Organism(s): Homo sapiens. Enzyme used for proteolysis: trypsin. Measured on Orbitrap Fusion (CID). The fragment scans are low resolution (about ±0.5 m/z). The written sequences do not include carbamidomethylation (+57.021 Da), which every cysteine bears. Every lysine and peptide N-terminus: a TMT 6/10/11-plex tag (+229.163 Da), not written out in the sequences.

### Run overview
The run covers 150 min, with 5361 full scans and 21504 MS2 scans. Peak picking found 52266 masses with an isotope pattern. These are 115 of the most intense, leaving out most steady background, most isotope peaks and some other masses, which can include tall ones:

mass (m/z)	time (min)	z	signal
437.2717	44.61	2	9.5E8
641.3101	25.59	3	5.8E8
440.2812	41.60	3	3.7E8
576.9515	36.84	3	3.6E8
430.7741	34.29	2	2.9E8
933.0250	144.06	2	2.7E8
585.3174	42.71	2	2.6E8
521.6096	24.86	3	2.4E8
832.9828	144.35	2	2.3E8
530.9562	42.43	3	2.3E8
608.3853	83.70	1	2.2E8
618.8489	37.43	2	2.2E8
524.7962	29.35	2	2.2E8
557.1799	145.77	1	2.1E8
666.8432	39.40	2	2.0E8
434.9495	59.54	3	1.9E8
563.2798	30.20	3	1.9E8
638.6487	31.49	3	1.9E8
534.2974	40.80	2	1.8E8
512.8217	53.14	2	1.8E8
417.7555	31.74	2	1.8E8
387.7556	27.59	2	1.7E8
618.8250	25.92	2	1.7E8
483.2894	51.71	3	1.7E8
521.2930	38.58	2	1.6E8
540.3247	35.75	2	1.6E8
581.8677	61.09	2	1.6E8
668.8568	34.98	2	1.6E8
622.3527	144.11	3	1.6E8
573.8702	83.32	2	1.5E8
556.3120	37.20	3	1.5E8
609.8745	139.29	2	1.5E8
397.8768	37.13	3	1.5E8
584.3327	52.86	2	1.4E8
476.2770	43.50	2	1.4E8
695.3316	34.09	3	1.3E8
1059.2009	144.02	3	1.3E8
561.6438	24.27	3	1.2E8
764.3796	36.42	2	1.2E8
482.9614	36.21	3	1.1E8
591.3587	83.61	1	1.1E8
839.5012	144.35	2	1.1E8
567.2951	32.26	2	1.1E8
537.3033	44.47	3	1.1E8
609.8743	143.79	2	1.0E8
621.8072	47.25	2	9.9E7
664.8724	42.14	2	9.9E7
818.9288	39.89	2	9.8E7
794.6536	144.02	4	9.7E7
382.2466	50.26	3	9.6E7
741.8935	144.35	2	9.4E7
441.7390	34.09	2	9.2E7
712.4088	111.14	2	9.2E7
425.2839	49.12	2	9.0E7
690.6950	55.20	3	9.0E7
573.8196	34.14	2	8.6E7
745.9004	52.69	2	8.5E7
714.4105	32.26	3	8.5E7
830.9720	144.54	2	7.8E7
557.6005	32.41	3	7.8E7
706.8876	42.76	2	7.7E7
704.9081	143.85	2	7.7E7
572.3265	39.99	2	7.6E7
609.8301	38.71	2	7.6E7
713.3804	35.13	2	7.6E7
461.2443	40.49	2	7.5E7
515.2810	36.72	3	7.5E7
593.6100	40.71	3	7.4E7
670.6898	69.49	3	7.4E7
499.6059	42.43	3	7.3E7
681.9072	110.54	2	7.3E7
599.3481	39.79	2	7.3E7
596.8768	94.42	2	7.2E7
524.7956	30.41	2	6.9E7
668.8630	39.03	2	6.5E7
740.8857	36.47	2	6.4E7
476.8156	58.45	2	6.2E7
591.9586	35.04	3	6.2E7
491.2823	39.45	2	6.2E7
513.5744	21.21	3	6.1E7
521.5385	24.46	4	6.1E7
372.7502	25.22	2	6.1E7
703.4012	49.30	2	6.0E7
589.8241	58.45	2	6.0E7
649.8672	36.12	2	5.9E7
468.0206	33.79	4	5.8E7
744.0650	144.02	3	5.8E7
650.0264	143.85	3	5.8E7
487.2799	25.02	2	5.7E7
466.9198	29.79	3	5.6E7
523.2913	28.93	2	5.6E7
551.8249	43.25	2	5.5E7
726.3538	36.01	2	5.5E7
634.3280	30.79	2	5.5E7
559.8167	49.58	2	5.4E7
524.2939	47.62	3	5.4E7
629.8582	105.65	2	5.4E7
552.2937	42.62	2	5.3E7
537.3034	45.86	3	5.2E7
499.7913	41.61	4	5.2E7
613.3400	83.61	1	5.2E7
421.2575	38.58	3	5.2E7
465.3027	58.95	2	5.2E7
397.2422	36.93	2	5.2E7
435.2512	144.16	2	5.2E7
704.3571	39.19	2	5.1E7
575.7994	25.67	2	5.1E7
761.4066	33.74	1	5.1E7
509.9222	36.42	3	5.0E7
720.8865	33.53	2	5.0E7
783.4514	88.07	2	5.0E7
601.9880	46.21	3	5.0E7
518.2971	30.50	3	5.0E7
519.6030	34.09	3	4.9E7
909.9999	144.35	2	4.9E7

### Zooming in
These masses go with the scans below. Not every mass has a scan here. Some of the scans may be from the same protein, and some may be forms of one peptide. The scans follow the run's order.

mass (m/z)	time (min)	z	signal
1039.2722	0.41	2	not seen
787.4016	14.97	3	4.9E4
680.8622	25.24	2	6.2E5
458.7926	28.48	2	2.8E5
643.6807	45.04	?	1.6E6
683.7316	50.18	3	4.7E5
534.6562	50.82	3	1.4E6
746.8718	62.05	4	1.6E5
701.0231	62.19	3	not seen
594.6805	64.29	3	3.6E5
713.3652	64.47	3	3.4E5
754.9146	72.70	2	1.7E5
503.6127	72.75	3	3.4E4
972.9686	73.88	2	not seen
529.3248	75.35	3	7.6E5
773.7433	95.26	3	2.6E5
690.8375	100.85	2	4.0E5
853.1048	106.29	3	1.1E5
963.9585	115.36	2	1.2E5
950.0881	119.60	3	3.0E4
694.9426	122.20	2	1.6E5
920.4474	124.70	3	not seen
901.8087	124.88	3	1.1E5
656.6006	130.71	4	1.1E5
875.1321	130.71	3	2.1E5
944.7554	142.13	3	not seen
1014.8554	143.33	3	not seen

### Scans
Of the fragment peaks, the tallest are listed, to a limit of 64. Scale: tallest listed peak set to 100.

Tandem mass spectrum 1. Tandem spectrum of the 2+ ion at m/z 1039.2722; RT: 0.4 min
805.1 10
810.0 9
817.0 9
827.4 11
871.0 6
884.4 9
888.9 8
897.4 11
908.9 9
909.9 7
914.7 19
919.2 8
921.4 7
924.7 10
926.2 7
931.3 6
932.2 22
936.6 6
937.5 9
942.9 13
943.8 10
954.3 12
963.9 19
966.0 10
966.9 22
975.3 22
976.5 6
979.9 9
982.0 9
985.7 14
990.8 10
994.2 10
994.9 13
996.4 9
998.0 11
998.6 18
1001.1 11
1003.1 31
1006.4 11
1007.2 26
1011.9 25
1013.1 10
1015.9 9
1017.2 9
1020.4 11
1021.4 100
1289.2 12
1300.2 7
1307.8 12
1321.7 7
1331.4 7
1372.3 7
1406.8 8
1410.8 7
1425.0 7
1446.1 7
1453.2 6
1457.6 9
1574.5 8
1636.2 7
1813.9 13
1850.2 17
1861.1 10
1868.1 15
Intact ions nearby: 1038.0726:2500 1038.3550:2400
Top candidate: no confident match

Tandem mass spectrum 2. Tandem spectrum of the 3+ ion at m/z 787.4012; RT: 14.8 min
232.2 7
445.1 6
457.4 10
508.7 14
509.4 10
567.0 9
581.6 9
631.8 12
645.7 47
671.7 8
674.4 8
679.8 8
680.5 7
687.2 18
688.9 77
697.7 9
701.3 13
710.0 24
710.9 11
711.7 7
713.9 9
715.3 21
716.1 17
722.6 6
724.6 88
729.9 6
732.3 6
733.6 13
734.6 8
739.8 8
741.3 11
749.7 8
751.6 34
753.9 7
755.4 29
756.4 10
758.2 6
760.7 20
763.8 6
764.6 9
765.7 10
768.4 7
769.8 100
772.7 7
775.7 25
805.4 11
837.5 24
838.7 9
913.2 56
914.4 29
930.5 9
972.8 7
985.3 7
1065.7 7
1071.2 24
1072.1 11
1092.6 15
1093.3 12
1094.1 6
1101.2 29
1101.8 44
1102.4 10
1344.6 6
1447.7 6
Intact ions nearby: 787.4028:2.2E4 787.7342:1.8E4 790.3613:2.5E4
Top candidate: GEKNEGSESAPEGQAQQR, leaning, 75%
Protein: Y-box-binding protein 1 (YBX1, P67809), if the peptide is right
Assignments: y8(2+) (457.4); b5(2+) (508.7); b8(2+) (645.7); b9-H2O(2+) (679.8); y6 (687.2); b9(2+) (688.9); b10-H2O(2+) (715.3); b10(2+) (724.6); b3-H2O (755.4); b3-H2O M+1 (756.4); b11-H2O(2+) (763.8); b11(2+) (772.7); b12(2+) (837.5); y8 (913.2); y16(2+) (972.8); y10 (1071.2); y10 M+1 (1072.1); b17(2+) (1093.3); y13 (1344.6); b10 (1447.7)

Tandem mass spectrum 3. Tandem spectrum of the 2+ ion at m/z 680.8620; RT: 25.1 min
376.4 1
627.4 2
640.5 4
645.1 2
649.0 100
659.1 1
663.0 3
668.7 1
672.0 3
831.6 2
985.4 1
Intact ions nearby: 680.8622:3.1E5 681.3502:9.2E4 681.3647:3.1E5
Top candidate: M[+15.9949]SEAYSAK, tentative, 60%; NADYYEK, doubtful, 20%
Different peptides fit this precursor.
Protein: Dihydropyrimidine dehydrogenase [NADP(+)] (DPYD, Q12882), if the peptide is right
Assignments, assuming the first: y1 (376.4); precursor-H2O(2+) (672.0); b7 (985.4)

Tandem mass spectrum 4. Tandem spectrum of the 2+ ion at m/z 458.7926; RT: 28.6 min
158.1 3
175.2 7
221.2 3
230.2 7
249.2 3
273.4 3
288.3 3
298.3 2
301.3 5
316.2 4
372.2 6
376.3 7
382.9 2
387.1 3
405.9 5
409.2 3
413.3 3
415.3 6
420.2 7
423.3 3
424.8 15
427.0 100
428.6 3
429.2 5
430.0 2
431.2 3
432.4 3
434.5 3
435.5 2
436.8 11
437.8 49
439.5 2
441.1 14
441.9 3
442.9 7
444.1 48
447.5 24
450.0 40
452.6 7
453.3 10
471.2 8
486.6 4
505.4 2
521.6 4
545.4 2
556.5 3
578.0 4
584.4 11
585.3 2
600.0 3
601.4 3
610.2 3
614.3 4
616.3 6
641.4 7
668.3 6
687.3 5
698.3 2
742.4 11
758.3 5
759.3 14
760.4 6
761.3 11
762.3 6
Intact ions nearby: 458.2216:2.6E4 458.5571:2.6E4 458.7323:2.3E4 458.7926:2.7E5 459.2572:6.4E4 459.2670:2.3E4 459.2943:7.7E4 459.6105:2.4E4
Top candidate: AAVLGTR, tentative, 60%; AAVIGTR, doubtful, 10%
Leucine and isoleucine cannot be told apart here.
Protein: Pyridoxal-dependent decarboxylase domain-containing protein 1 (PDXDC1, Q6P996) (or a close relative), if the peptide is right
Assignments, assuming the first: y1 (175.2); b2 (372.2); y4-NH3 (429.2); precursor-H2O(2+) (450.0); b3-H2O (453.3); b3 (471.2); b4 (584.4); b4 M+1 (585.3); y6 (616.3); b5 (641.4); b6 (742.4)

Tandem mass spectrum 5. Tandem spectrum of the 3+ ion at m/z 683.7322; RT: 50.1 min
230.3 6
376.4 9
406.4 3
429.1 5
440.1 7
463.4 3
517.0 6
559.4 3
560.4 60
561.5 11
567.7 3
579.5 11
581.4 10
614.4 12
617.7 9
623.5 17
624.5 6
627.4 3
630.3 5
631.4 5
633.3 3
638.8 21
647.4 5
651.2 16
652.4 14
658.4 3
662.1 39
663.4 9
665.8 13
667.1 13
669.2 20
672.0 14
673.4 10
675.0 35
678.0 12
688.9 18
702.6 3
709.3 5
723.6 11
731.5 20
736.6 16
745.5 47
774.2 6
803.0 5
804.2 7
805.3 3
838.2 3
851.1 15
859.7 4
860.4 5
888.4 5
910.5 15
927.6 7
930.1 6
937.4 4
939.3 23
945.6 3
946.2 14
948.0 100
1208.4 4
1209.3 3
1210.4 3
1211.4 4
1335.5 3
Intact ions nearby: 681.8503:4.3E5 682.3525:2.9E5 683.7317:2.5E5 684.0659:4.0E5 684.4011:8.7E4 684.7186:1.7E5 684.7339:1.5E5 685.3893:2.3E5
Top candidate: TNTEEKNTLPSK, confident, 99%
Protein: Thymosin beta-15A (TMSB15A, P0CG34)
Assignments: y1 (376.4); y2 (463.4); y3 (560.4); y3 M+1 (561.5); b6(2+) (581.4); y7-H2O(2+) (614.4); y7(2+) (623.5); b7(2+) (638.8); b4-NH3 (658.4); y4 (673.4); precursor-H2O(3+) (678.0); b8(2+) (688.9); b9-H2O(2+) (736.6); b9(2+) (745.5); y10(2+) (803.0); b5 (804.2); b5 M+1 (805.3); y11-H2O(2+) (851.1); y6 (888.4)

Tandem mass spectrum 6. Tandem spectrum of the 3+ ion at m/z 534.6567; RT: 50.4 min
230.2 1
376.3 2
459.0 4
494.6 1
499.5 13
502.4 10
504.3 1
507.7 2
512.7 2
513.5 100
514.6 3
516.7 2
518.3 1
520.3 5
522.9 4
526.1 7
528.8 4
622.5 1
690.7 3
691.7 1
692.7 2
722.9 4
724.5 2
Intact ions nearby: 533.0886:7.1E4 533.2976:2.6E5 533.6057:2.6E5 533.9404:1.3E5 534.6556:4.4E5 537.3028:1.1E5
Top candidate: KLSEYM[+15.9949]K, fairly confident, 90%
Protein: Isoform 3 of Protein RUFY3 (RUFY3, Q7L099-3) (or a close relative)
Assignments: b4(2+) (459.0); y6-H2O(2+) (499.5); precursor-H2O(3+) (528.8)

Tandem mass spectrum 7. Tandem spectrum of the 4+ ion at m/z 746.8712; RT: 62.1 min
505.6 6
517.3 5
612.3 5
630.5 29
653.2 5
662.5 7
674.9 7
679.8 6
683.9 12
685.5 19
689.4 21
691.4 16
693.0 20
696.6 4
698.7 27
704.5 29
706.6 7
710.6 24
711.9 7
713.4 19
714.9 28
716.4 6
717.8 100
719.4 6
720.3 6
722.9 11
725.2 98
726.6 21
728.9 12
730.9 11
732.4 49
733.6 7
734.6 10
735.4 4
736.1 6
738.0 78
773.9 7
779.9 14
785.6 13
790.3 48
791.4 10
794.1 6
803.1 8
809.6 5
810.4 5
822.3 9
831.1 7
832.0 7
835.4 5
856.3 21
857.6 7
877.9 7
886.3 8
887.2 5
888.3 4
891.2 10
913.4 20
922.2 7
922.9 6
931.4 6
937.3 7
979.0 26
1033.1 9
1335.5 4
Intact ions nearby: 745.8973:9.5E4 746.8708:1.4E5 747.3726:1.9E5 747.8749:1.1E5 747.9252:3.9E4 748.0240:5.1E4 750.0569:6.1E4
Top candidate: EASLPEGPGQQGHTPQLHTPSSSQER, confident, 99%
Protein: Specifically androgen-regulated gene protein (SARG, Q9BW04)
Assignments: b3 (517.3); b4-H2O (612.3); b4 (630.5); y12(2+) (683.9); b18(3+) (698.7); y20(3+) (710.6); y13-H2O(2+) (725.2); b19(3+) (732.4); y13(2+) (734.6); y7 (790.3); y7 M+1 (791.4); b6 (856.3); y16-H2O(2+) (886.3); y8 (891.2); b7 (913.4); b17(2+) or y18-H2O(2+) (979.0)

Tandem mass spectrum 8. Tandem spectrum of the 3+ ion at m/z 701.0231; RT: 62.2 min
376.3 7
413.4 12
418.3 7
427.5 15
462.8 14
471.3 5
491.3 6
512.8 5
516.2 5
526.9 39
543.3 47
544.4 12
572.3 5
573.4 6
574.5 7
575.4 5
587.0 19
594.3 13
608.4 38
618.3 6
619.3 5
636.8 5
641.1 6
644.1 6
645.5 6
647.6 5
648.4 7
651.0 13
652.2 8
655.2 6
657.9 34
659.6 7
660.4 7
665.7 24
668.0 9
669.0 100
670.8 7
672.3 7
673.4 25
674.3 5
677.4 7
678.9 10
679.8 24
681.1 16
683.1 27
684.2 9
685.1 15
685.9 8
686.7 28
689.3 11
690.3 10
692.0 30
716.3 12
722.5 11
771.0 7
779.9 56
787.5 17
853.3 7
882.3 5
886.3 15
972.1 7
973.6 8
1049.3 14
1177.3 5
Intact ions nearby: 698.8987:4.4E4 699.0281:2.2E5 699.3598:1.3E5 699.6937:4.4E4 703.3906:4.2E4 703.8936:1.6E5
Top candidate: VEGNSHAQYVEDPITGR, confident, 99%
Protein: Tumor protein 63 (TP63, Q9H3D4)
Assignments: b7(2+) or y12(3+) (462.8); b8(2+) (526.9); y5 (543.3); y5 M+1 (544.4); b9(2+) (608.4); b10(2+) (657.9); b5 (716.3); b11(2+) (722.5); b12(2+) (779.9); b6 (853.3); y8 (886.3); y9 (1049.3); y10 (1177.3)

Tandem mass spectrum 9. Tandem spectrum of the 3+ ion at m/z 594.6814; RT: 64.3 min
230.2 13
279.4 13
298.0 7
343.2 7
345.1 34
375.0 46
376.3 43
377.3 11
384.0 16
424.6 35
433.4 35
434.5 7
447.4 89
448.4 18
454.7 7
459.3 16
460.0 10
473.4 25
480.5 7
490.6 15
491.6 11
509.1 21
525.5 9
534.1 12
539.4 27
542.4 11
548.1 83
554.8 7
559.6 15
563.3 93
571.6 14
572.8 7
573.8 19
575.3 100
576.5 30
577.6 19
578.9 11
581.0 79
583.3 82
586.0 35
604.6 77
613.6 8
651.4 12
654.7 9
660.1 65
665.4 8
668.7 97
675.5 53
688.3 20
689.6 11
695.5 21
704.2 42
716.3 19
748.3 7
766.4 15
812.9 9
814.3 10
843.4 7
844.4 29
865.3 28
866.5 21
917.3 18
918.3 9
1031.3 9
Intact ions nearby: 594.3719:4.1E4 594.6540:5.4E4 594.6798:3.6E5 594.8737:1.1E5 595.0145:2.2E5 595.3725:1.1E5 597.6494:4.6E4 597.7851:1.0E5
Top candidate: HLNATVN[+0.9840]NLQAK, tentative, 50%; HLNATVNN[+0.9840]LQAK, tentative, 45%
The doubt is over which residue is modified.
Protein: Isoform 3 of Protein RUFY3 (RUFY3, Q7L099-3) (or a close relative)
Assignments, assuming the first: b3(2+) (298.0); y1 (376.3); y1 M+1 (377.3); b5(2+) (384.0); b6(2+) (433.4); y2 (447.4); y2 M+1 (448.4); y6(2+) (459.3); b2 (480.5); y7(2+) (509.1); b8(2+) (548.1); y8(2+) (559.6); y3 (575.3); y3 M+1 (576.5); b9(2+) (604.6); b4 (665.4); b10(2+) (668.7); y4 (688.3); b11(2+) (704.2); b5 (766.4)

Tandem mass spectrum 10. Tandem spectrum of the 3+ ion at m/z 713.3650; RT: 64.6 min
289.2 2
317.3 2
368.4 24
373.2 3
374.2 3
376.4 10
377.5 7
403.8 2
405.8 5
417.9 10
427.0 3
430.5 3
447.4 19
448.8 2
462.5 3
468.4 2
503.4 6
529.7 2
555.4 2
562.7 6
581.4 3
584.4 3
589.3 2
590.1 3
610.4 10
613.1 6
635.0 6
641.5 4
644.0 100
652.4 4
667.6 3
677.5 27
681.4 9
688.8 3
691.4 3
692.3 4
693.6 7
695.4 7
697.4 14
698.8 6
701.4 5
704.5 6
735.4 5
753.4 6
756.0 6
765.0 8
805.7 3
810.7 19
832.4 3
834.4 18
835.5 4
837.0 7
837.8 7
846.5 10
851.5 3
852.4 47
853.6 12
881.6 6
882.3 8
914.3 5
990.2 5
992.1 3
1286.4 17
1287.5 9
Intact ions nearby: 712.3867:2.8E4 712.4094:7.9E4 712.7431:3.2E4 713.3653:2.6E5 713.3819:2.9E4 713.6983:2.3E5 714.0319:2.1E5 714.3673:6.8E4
Top candidate: HTLATVPCDGCSYAK, confident, 99%
Protein: Protein-lysine N-methyltransferase SMYD4 (SMYD4, Q8IYR2)
Assignments: b5-H2O(2+) (368.4); y1 (376.4); b6-H2O(2+) (417.9); y2 (447.4); b8(2+) (555.4); b3 (581.4); y3 (610.4); b10(2+) (641.5); y9(2+) (644.0); b4 (652.4); y10(2+) (693.6); y4 (697.4); b5 (753.4); b12(2+) (765.0); b6-H2O (834.4); b6-H2O M+1 (835.5); b13(2+) (846.5); b6 (852.4); b6 M+1 (853.6); y6 (914.3); y9 (1286.4); y9 M+1 (1287.5)

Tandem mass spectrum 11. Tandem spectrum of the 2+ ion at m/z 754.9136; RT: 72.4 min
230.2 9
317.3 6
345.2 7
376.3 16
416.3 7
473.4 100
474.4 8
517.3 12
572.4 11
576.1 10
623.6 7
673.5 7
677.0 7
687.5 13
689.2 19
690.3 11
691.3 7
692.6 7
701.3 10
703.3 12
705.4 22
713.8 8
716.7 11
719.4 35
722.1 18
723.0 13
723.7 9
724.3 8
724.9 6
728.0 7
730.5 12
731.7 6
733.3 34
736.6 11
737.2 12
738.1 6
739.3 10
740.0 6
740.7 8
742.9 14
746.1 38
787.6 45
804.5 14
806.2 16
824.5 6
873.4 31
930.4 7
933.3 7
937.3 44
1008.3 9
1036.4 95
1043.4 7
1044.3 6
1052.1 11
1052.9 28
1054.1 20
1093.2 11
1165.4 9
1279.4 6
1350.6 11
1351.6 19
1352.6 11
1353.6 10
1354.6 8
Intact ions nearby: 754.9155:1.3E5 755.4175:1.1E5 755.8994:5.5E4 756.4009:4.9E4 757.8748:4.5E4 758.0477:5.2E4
Top candidate: SVCETMVPK, confident, 99%
Protein: Cytoplasmic dynein 1 heavy chain 1 (DYNC1H1, Q14204)
Assignments: b1 (317.3); y1 (376.3); b2 (416.3); y2 (473.4); y2 M+1 (474.4); y3 (572.4); b3 (576.1); y4 (703.3); b4 (705.4); precursor-H2O(2+) (746.1); y5 (804.5); b5 (806.2); y6 (933.3); b6 (937.3); b7 (1036.4)

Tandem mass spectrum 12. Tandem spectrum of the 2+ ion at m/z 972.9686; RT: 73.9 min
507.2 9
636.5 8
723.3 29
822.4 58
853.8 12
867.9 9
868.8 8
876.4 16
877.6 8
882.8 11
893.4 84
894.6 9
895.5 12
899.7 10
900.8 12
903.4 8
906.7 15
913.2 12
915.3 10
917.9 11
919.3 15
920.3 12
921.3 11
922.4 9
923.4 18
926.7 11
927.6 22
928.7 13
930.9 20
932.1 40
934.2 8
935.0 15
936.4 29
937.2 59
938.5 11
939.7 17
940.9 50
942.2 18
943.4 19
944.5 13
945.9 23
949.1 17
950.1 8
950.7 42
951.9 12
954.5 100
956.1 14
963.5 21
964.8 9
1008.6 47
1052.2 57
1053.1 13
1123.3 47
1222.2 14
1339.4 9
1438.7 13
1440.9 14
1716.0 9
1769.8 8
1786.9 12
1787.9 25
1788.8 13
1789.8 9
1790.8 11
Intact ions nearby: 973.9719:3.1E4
Top candidate: SGMTTDDDAVSEMK, confident, 99%
Protein: E3 ubiquitin-protein ligase PDZRN3 (PDZRN3, Q9UPQ7) (or a close relative)
Assignments: y2 (507.2); y3 (636.5); y4 (723.3); y5 or b6 (822.4); y6-NH3 (876.4); y6-NH3 M+1 (877.6); y6 (893.4); y6 M+1 (894.6); b7-H2O (919.3); b7 (937.2); y7 (1008.6); b8 (1052.2); b8 M+1 (1053.1); y8 or b9 (1123.3); b10 (1222.2); y10 (1339.4)

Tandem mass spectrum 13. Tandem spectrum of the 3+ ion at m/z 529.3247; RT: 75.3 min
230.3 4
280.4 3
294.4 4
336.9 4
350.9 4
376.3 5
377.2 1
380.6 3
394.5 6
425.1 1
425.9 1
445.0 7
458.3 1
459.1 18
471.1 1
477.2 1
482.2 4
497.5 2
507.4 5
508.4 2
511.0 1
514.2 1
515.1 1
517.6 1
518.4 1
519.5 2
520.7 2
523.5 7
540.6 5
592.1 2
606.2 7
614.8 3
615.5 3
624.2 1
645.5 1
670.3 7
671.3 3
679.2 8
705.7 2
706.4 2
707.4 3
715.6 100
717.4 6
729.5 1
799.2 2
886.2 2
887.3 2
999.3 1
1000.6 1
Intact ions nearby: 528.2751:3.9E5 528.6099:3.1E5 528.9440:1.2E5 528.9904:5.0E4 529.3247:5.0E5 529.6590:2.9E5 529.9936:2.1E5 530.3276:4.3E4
Top candidate: KLSEYMK, confident, 99%
Protein: Isoform 3 of Protein RUFY3 (RUFY3, Q7L099-3) (or a close relative)
Assignments: b1(2+) (294.4); b2(2+) (350.9); y1 (376.3); y1 M+1 (377.2); b3(2+) (394.5); b4(2+) (459.1); y2 (507.4); y2 M+1 (508.4); precursor-H2O(3+) (523.5); b5(2+) (540.6); y3 (670.3); y3 M+1 (671.3); y4 (799.2); y5 (886.2); y5 M+1 (887.3)

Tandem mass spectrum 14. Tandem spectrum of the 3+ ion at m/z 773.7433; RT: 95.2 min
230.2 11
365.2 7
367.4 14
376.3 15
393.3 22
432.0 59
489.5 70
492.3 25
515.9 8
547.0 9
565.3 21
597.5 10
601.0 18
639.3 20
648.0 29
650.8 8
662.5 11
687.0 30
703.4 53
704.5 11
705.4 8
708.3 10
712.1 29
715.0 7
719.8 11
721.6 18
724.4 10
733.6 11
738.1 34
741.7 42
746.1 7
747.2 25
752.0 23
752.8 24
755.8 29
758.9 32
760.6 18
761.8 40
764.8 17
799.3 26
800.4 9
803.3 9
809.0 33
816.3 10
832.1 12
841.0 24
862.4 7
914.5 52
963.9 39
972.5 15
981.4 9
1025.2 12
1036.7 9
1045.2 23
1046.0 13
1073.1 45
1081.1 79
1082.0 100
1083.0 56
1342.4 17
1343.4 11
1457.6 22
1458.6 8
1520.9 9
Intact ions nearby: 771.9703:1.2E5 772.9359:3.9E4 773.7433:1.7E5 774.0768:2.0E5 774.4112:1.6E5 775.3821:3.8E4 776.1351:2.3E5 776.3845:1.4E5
Top candidate: YVFCPETTDDEKK, confident, 99%
Protein: Rab5 GDP/GTP exchange factor (RABGEF1, Q9UJ41)
Assignments: a1 (365.2); y2(2+) (367.4); y1 (376.3); b1 (393.3); y3(2+) (432.0); y4(2+) (489.5); b2 (492.3); y5(2+) (547.0); y6(2+) (597.5); b3 (639.3); y7(2+) (648.0); y2 (733.6); y9-H2O(2+) (752.0); b4 (799.3); b4 M+1 (800.4); y10-H2O(2+) (832.1); y10(2+) (841.0); y3 (862.4); y11(2+) (914.5); y12(2+) (963.9); b12(2+) (972.5); b9 (1342.4); b9 M+1 (1343.4); b10 (1457.6); b10 M+1 (1458.6); y9 (1520.9)

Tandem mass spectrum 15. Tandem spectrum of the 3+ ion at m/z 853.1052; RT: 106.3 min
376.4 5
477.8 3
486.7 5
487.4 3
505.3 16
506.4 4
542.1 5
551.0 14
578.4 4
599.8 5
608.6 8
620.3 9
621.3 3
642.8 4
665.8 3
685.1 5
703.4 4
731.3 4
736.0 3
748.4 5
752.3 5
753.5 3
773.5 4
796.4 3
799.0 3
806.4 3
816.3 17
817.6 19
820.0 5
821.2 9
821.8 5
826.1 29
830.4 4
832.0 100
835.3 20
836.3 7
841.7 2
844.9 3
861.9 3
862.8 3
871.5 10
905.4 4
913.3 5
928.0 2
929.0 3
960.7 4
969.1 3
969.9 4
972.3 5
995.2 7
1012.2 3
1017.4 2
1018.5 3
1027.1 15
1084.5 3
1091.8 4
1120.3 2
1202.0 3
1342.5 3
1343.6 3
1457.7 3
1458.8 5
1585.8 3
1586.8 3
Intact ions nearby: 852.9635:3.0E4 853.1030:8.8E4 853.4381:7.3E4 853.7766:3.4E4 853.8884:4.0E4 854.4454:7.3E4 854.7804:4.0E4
Top candidate: NVM[+15.9949]LLPVGSADDGAHSQN[+0.9840]EK, confident, 98%
Protein: Cytosolic non-specific dipeptidase (CNDP2, Q96KP4)
Assignments: y1 (376.4); y2 (505.3); y2 M+1 (506.4); y8(2+) (551.0); y9(2+) (608.6); y3 (620.3); y3 M+1 (621.3); y10(2+) (665.8); b4 (703.4); y4-NH3 (731.3); y4 (748.4); y13(2+) (773.5); b5 (816.3); y5 (835.3); y5 M+1 (836.3); b15(2+) (861.9); y15(2+) (871.5); b16(2+) (905.4); y16(2+) (928.0); b18(2+) (1027.1); b11 (1342.5); b11 M+1 (1343.6); b12 (1457.7); b14 (1585.8); b14 M+1 (1586.8)

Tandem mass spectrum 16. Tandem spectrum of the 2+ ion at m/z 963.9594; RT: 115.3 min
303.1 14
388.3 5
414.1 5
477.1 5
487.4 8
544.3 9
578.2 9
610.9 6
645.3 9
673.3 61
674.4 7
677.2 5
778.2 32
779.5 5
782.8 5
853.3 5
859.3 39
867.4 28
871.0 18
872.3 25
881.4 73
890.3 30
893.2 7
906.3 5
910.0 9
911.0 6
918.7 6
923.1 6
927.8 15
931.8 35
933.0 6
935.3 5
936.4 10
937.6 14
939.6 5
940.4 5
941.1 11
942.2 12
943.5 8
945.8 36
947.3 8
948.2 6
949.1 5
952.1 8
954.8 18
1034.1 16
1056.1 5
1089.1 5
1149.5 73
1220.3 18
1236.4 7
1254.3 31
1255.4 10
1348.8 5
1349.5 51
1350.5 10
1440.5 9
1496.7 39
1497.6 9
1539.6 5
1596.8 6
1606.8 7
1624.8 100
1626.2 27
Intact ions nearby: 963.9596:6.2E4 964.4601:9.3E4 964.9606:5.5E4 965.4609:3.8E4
Top candidate: GTVGEPTYDAEFQHF, confident, 99%
Protein: Cytoplasmic dynein 1 heavy chain 1 (DYNC1H1, Q14204)
Assignments: y2 (303.1); b2 (388.3); y3-NH3 (414.1); b3 (487.4); b4 (544.3); y4 (578.2); a5 (645.3); b5 (673.3); b5 M+1 (674.4); y6 (778.2); b7-H2O (853.3); b14(2+) (881.4); y7 (893.2); precursor-H2O(2+) (954.8); b9 (1149.5); b10 (1220.3); y10-H2O (1236.4); y10 (1254.3); y10 M+1 (1255.4); b11 (1349.5); b11 M+1 (1350.5); y12 (1440.5); b12 (1496.7); b12 M+1 (1497.6); y13 (1539.6); a13 (1596.8); b13-H2O (1606.8); b13 (1624.8)

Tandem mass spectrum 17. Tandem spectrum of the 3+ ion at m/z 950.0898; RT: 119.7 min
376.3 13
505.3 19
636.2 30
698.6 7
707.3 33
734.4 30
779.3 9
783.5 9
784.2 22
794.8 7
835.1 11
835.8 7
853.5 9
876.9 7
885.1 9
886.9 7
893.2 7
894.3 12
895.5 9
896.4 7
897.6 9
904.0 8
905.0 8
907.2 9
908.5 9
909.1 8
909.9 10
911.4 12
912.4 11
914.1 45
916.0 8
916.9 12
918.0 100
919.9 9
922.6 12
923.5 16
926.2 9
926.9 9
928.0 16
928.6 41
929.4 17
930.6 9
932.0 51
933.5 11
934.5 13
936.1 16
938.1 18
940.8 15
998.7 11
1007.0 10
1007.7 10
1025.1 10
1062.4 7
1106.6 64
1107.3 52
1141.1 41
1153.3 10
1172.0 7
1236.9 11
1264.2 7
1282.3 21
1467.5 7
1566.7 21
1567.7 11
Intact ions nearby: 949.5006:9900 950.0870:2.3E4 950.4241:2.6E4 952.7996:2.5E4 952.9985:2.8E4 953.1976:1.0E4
Top candidate: ADM[+15.9949]SEDMQQDAVDCATQAMEK, fairly confident, 95%
Protein: Dynein light chain 2, cytoplasmic (DYNLL2, Q96FJ2)
Assignments: y1 (376.3); y2 (505.3); y3 (636.2); b10(2+) (698.6); y4 (707.3); b11(2+) (734.4); b5 (779.3); y12(2+) or b12(2+) (784.2); b6 (894.3); b16(2+) or y7 (1007.7); b17-H2O(2+) (1062.4); b18(2+) (1106.6); b8 (1153.3); b20(2+) (1236.9); y9 (1282.3); b11 (1467.5); b12 (1566.7)

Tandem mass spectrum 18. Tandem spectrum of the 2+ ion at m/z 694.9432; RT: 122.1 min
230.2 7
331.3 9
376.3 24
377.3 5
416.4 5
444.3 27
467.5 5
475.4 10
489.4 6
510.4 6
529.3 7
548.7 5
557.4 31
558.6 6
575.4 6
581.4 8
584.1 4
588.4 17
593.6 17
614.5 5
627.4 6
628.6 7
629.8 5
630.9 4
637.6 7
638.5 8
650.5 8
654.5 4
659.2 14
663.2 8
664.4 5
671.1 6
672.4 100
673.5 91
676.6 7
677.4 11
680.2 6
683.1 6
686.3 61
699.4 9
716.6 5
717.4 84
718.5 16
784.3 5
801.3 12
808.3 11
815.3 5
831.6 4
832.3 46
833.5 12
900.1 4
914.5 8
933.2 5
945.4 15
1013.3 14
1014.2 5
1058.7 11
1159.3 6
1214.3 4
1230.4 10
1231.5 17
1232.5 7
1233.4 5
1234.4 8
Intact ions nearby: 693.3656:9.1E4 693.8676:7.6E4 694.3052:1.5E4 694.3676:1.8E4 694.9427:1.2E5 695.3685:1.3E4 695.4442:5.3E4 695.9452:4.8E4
Top candidate: TLIN[+0.9840]ELVK, confident, 99%
Protein: Cytoplasmic dynein 1 heavy chain 1 (DYNC1H1, Q14204)
Assignments: b1 (331.3); y1 (376.3); y1 M+1 (377.3); a2 (416.4); b2 (444.3); y2 (475.4); a3 (529.3); b3 (557.4); y3 (588.4); b4 (672.4); precursor-H2O(2+) (686.3); y4-H2O (699.4); y4 (717.4); y4 M+1 (718.5); b5-NH3 (784.3); b5 (801.3); y5 (832.3); y5 M+1 (833.5); b6 (914.5); y6 (945.4); y7 (1058.7)

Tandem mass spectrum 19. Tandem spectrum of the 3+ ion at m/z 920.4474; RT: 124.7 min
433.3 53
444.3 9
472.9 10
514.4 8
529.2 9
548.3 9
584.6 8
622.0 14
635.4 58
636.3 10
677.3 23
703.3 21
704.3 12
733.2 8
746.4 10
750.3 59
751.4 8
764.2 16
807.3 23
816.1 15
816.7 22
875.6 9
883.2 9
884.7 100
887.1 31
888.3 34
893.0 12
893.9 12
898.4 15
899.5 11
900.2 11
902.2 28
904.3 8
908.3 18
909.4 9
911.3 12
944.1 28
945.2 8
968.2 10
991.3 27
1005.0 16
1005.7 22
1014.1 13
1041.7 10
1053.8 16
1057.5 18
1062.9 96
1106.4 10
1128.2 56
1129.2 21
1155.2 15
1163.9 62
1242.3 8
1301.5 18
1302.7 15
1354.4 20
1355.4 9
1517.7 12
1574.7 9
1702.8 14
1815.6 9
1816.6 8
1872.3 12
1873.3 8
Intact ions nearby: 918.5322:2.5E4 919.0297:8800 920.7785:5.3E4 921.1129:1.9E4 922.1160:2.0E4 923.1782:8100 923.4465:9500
Top candidate: GNLYSFGCPEYGQLGHN[+0.9840]SDGK, confident, 99%
Protein: Protein RCC2 (RCC2, Q9P258)
Assignments: y2 (433.3); y6(2+) (444.3); y7(2+) (472.9); b3 (514.4); y8(2+) (529.2); y3 (548.3); y10(2+) (622.0); y4 (635.4); y4 M+1 (636.3); b4 (677.3); y11(2+) (703.3); y5-NH3 (733.2); y5 (750.3); y5 M+1 (751.4); b5 (764.2); y13(2+) (816.7); y6 (887.1); b14(2+) (908.3); b6 (911.3); y7 (944.1); y7 M+1 (945.2); b7 (968.2); b16(2+) (1005.7); y17(2+) (1041.7); b17-H2O(2+) (1053.8); y8 (1057.5); b17(2+) (1062.9); b18(2+) (1106.4); b8 (1128.2); b8 M+1 (1129.2); b19(2+) (1163.9); y10 (1242.3); b10 (1354.4); b10 M+1 (1355.4); b11 (1517.7); b12 (1574.7); b13 (1702.8); b14 (1815.6); b14 M+1 (1816.6)

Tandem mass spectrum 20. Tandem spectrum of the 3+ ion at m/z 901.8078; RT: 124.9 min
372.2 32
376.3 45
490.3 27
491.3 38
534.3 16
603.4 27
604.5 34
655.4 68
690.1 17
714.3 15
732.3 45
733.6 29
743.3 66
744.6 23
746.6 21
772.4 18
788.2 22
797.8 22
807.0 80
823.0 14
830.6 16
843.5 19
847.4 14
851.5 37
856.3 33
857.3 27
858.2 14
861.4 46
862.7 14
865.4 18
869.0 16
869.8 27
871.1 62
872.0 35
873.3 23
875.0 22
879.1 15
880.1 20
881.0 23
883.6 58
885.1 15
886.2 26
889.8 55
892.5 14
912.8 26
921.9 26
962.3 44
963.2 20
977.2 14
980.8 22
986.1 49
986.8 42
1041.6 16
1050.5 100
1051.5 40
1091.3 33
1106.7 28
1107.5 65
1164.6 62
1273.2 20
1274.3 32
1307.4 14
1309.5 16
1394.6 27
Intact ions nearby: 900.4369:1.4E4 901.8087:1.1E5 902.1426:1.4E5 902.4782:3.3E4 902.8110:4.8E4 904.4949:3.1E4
Top candidate: IREDLPNLESSEETEQIN[+0.9840]K, fairly confident, 90%; IREDLPNLESSEETEQ[+0.9840]INK, doubtful, 5%
The doubt is over which residue is modified.
Protein: Vacuolar protein sorting-associated protein 35 (VPS35, Q96QK1)
Assignments, assuming the first: b4(2+) (372.2); y1 (376.3); y2 (491.3); b7(2+) (534.3); y3 (604.5); b9(2+) (655.4); y4-H2O (714.3); y4 (732.3); b4 (743.3); b12-H2O(2+) (797.8); b12(2+) (807.0); b5 (856.3); y5 (861.4); b13(2+) (871.1); b14-H2O(2+) (912.8); b14(2+) (921.9); y6 (962.3); y6 M+1 (963.2); y15(2+) (980.8); b15(2+) (986.1); b16-H2O(2+) (1041.6); b16(2+) (1050.5); y7 (1091.3); b17(2+) (1107.5); b18(2+) (1164.6); y9 (1307.4); b9 (1309.5); y10 (1394.6)

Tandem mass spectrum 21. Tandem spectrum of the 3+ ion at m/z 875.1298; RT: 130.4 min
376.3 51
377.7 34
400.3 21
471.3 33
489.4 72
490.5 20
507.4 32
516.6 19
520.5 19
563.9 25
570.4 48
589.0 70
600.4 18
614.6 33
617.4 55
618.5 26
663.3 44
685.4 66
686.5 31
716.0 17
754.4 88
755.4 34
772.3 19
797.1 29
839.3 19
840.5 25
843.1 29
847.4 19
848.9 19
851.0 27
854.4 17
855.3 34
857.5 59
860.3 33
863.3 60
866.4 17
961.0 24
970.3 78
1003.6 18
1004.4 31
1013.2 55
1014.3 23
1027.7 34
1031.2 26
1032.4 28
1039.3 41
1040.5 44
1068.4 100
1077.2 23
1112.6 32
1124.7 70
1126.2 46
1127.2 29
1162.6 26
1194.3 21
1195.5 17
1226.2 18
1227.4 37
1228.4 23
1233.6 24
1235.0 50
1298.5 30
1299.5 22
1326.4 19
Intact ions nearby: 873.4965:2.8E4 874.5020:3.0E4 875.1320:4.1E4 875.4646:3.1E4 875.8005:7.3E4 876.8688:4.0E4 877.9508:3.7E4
Top candidate: AVAVDSTGTYMATSGLDHQLK, confident, 99%
Protein: WD repeat-containing protein 46 (WDR46, O15213)
Assignments: y1 (376.3); b2 (400.3); b3 (471.3); y2 (489.4); y2 M+1 (490.5); y7(2+) (520.5); y8(2+) (563.9); b4 (570.4); b10-H2O(2+) (589.0); y3-NH3 (600.4); y3 (617.4); y3 M+1 (618.5); b11(2+) (663.3); b5 (685.4); b5 M+1 (686.5); y4 (754.4); y4 M+1 (755.4); b6 (772.3); y12(2+) (797.1); y13(2+) (847.4); y16-H2O(2+) (961.0); y16(2+) (970.3); b18(2+) (1004.4); y17(2+) (1027.7); b19(2+) (1068.4); y18(2+) (1077.2); y19(2+) (1112.6); b20(2+) (1124.7); y10 (1298.5); y10 M+1 (1299.5)

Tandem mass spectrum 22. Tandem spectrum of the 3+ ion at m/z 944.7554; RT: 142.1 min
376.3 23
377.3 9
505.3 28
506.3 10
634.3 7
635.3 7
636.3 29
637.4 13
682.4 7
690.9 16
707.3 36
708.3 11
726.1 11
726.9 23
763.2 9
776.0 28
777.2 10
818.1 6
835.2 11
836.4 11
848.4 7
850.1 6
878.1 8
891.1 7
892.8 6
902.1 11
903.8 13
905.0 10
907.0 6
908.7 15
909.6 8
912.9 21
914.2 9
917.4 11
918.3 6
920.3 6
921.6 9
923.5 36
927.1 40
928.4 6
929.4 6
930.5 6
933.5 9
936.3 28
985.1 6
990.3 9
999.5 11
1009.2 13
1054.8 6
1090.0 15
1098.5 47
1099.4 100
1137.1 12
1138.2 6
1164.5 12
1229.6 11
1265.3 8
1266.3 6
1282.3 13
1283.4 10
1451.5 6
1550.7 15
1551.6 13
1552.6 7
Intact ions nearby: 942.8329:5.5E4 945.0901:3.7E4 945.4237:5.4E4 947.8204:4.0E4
Compared with scan 17, the neutral mass is about 16.00 Da lighter. The peaks in common include that scan's y1, y2, y3, y4 and y9. Shifted by that mass, divided by the ion's charge: that scan's b5 to 763.2, b6 to 878.1, b10(2+) to 690.9, b11 to 1451.5, b11(2+) to 726.1.
Top candidate: ADMSEDMQQDAVDCATQAMEK, confident, 99%
Protein: Dynein light chain 2, cytoplasmic (DYNLL2, Q96FJ2)
Assignments: y1 (376.3); y2 (505.3); y2 M+1 (506.3); b4 (634.3); y3 (636.3); y3 M+1 (637.4); b10(2+) (690.9); y4 (707.3); y4 M+1 (708.3); b11(2+) (726.1); y11(2+) (726.9); b5 (763.2); y5 (835.2); y13(2+) (848.4); b6 (878.1); y6 (936.3); b16-H2O(2+) or y7-NH3 (990.3); b16(2+) (999.5); b7 (1009.2); b18-H2O(2+) (1090.0); b18(2+) (1099.4); b19(2+) (1164.5); b9 (1265.3); b9 M+1 (1266.3); y9 (1282.3); y9 M+1 (1283.4); b11 (1451.5); b12 (1550.7); b12 M+1 (1551.6)

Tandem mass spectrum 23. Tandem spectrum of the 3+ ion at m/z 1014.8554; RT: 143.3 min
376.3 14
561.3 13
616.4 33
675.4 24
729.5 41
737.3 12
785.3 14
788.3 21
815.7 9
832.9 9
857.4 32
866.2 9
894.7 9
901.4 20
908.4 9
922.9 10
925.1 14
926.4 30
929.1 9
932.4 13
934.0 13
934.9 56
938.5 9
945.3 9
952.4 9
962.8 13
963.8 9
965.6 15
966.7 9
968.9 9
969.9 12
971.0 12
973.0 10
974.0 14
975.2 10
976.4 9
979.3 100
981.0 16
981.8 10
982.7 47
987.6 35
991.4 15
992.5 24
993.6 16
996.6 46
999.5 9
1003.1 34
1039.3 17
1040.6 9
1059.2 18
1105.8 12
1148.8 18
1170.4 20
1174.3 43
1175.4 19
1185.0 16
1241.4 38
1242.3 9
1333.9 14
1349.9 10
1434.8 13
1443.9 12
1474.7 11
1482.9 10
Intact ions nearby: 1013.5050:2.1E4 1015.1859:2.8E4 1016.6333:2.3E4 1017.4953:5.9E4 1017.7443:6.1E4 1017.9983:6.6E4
Top candidate: DSALIQMADGNQSQLAMNHLNGQK, confident, 99%
Protein: Polypyrimidine tract-binding protein 2 (PTBP2, Q9UKA9)
Assignments: y1 (376.3); y3 (561.3); b4 or b10(2+) (616.4); y4 (675.4); y18(3+) or b5 (729.5); b12(2+) (737.3); y12(2+) (785.3); y5 (788.3); b6 (857.4); b15(2+) (901.4); y6-NH3 (908.4); y15(2+) (934.9); y16(2+) (992.5); y7 (1039.3); b8 or b18(2+) (1059.2); y8 (1170.4); b9 (1174.3); b9 M+1 (1175.4); y9 or b21(2+) (1241.4); b23(2+) (1333.9); y23(2+) (1349.9); y11 (1482.9)

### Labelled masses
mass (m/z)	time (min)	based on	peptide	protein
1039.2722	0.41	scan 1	unassigned	-
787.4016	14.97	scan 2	GEKNEGSESAPEGQAQQR (uncertain)	YBX1, if the peptide is right
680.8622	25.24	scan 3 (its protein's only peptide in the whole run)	M[+15.9949]SEAYSAK (uncertain)	DPYD, if the peptide is right (rests on one peptide)
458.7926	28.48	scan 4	AAVLGTR (uncertain)	PDXDC1 (or a close relative), if the peptide is right
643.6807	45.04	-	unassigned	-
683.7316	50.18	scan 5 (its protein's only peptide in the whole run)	TNTEEKNTLPSK	TMSB15A (rests on one peptide)
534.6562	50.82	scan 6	KLSEYM[+15.9949]K	RUFY3 (or a close relative)
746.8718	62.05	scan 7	EASLPEGPGQQGHTPQLHTPSSSQER	SARG
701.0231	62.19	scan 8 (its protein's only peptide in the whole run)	VEGNSHAQYVEDPITGR	TP63 (rests on one peptide)
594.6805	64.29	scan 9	HLNATVN[+0.9840]NLQAK (site uncertain)	RUFY3 (or a close relative)
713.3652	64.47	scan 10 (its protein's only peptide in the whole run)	HTLATVPCDGCSYAK	SMYD4 (rests on one peptide)
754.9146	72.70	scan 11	SVCETMVPK	DYNC1H1
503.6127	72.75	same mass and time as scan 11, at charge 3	SVCETMVPK	DYNC1H1
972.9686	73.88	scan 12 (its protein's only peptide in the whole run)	SGMTTDDDAVSEMK	PDZRN3 (or a close relative) (rests on one peptide)
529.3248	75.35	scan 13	KLSEYMK	RUFY3 (or a close relative)
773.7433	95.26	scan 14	YVFCPETTDDEKK	RABGEF1
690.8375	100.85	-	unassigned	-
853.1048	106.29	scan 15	NVM[+15.9949]LLPVGSADDGAHSQN[+0.9840]EK	CNDP2
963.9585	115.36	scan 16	GTVGEPTYDAEFQHF	DYNC1H1
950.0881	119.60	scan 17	ADM[+15.9949]SEDMQQDAVDCATQAMEK	DYNLL2
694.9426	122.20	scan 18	TLIN[+0.9840]ELVK	DYNC1H1
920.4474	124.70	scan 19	GNLYSFGCPEYGQLGHN[+0.9840]SDGK	RCC2
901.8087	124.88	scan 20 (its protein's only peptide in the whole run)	IREDLPNLESSEETEQIN[+0.9840]K (site uncertain)	VPS35 (rests on one peptide)
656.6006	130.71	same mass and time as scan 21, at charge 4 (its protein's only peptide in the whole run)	AVAVDSTGTYMATSGLDHQLK	WDR46 (rests on one peptide)
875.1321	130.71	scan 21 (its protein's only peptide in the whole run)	AVAVDSTGTYMATSGLDHQLK	WDR46 (rests on one peptide)
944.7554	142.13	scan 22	ADMSEDMQQDAVDCATQAMEK	DYNLL2
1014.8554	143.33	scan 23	DSALIQMADGNQSQLAMNHLNGQK	PTBP2

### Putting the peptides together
- Scans 6, 9 and 13: 2 peptides of Isoform 3 of Protein RUFY3 (RUFY3, Q7L099-3). These scans cover residues 175-181 and 273-284 of its 620 residues. Each could also come from a close relative.
- Scans 11, 16 and 18: 3 peptides of Cytoplasmic dynein 1 heavy chain 1 (DYNC1H1, Q14204). These scans cover residues 2140-2148, 3894-3908 and 4450-4457 of its 4646 residues.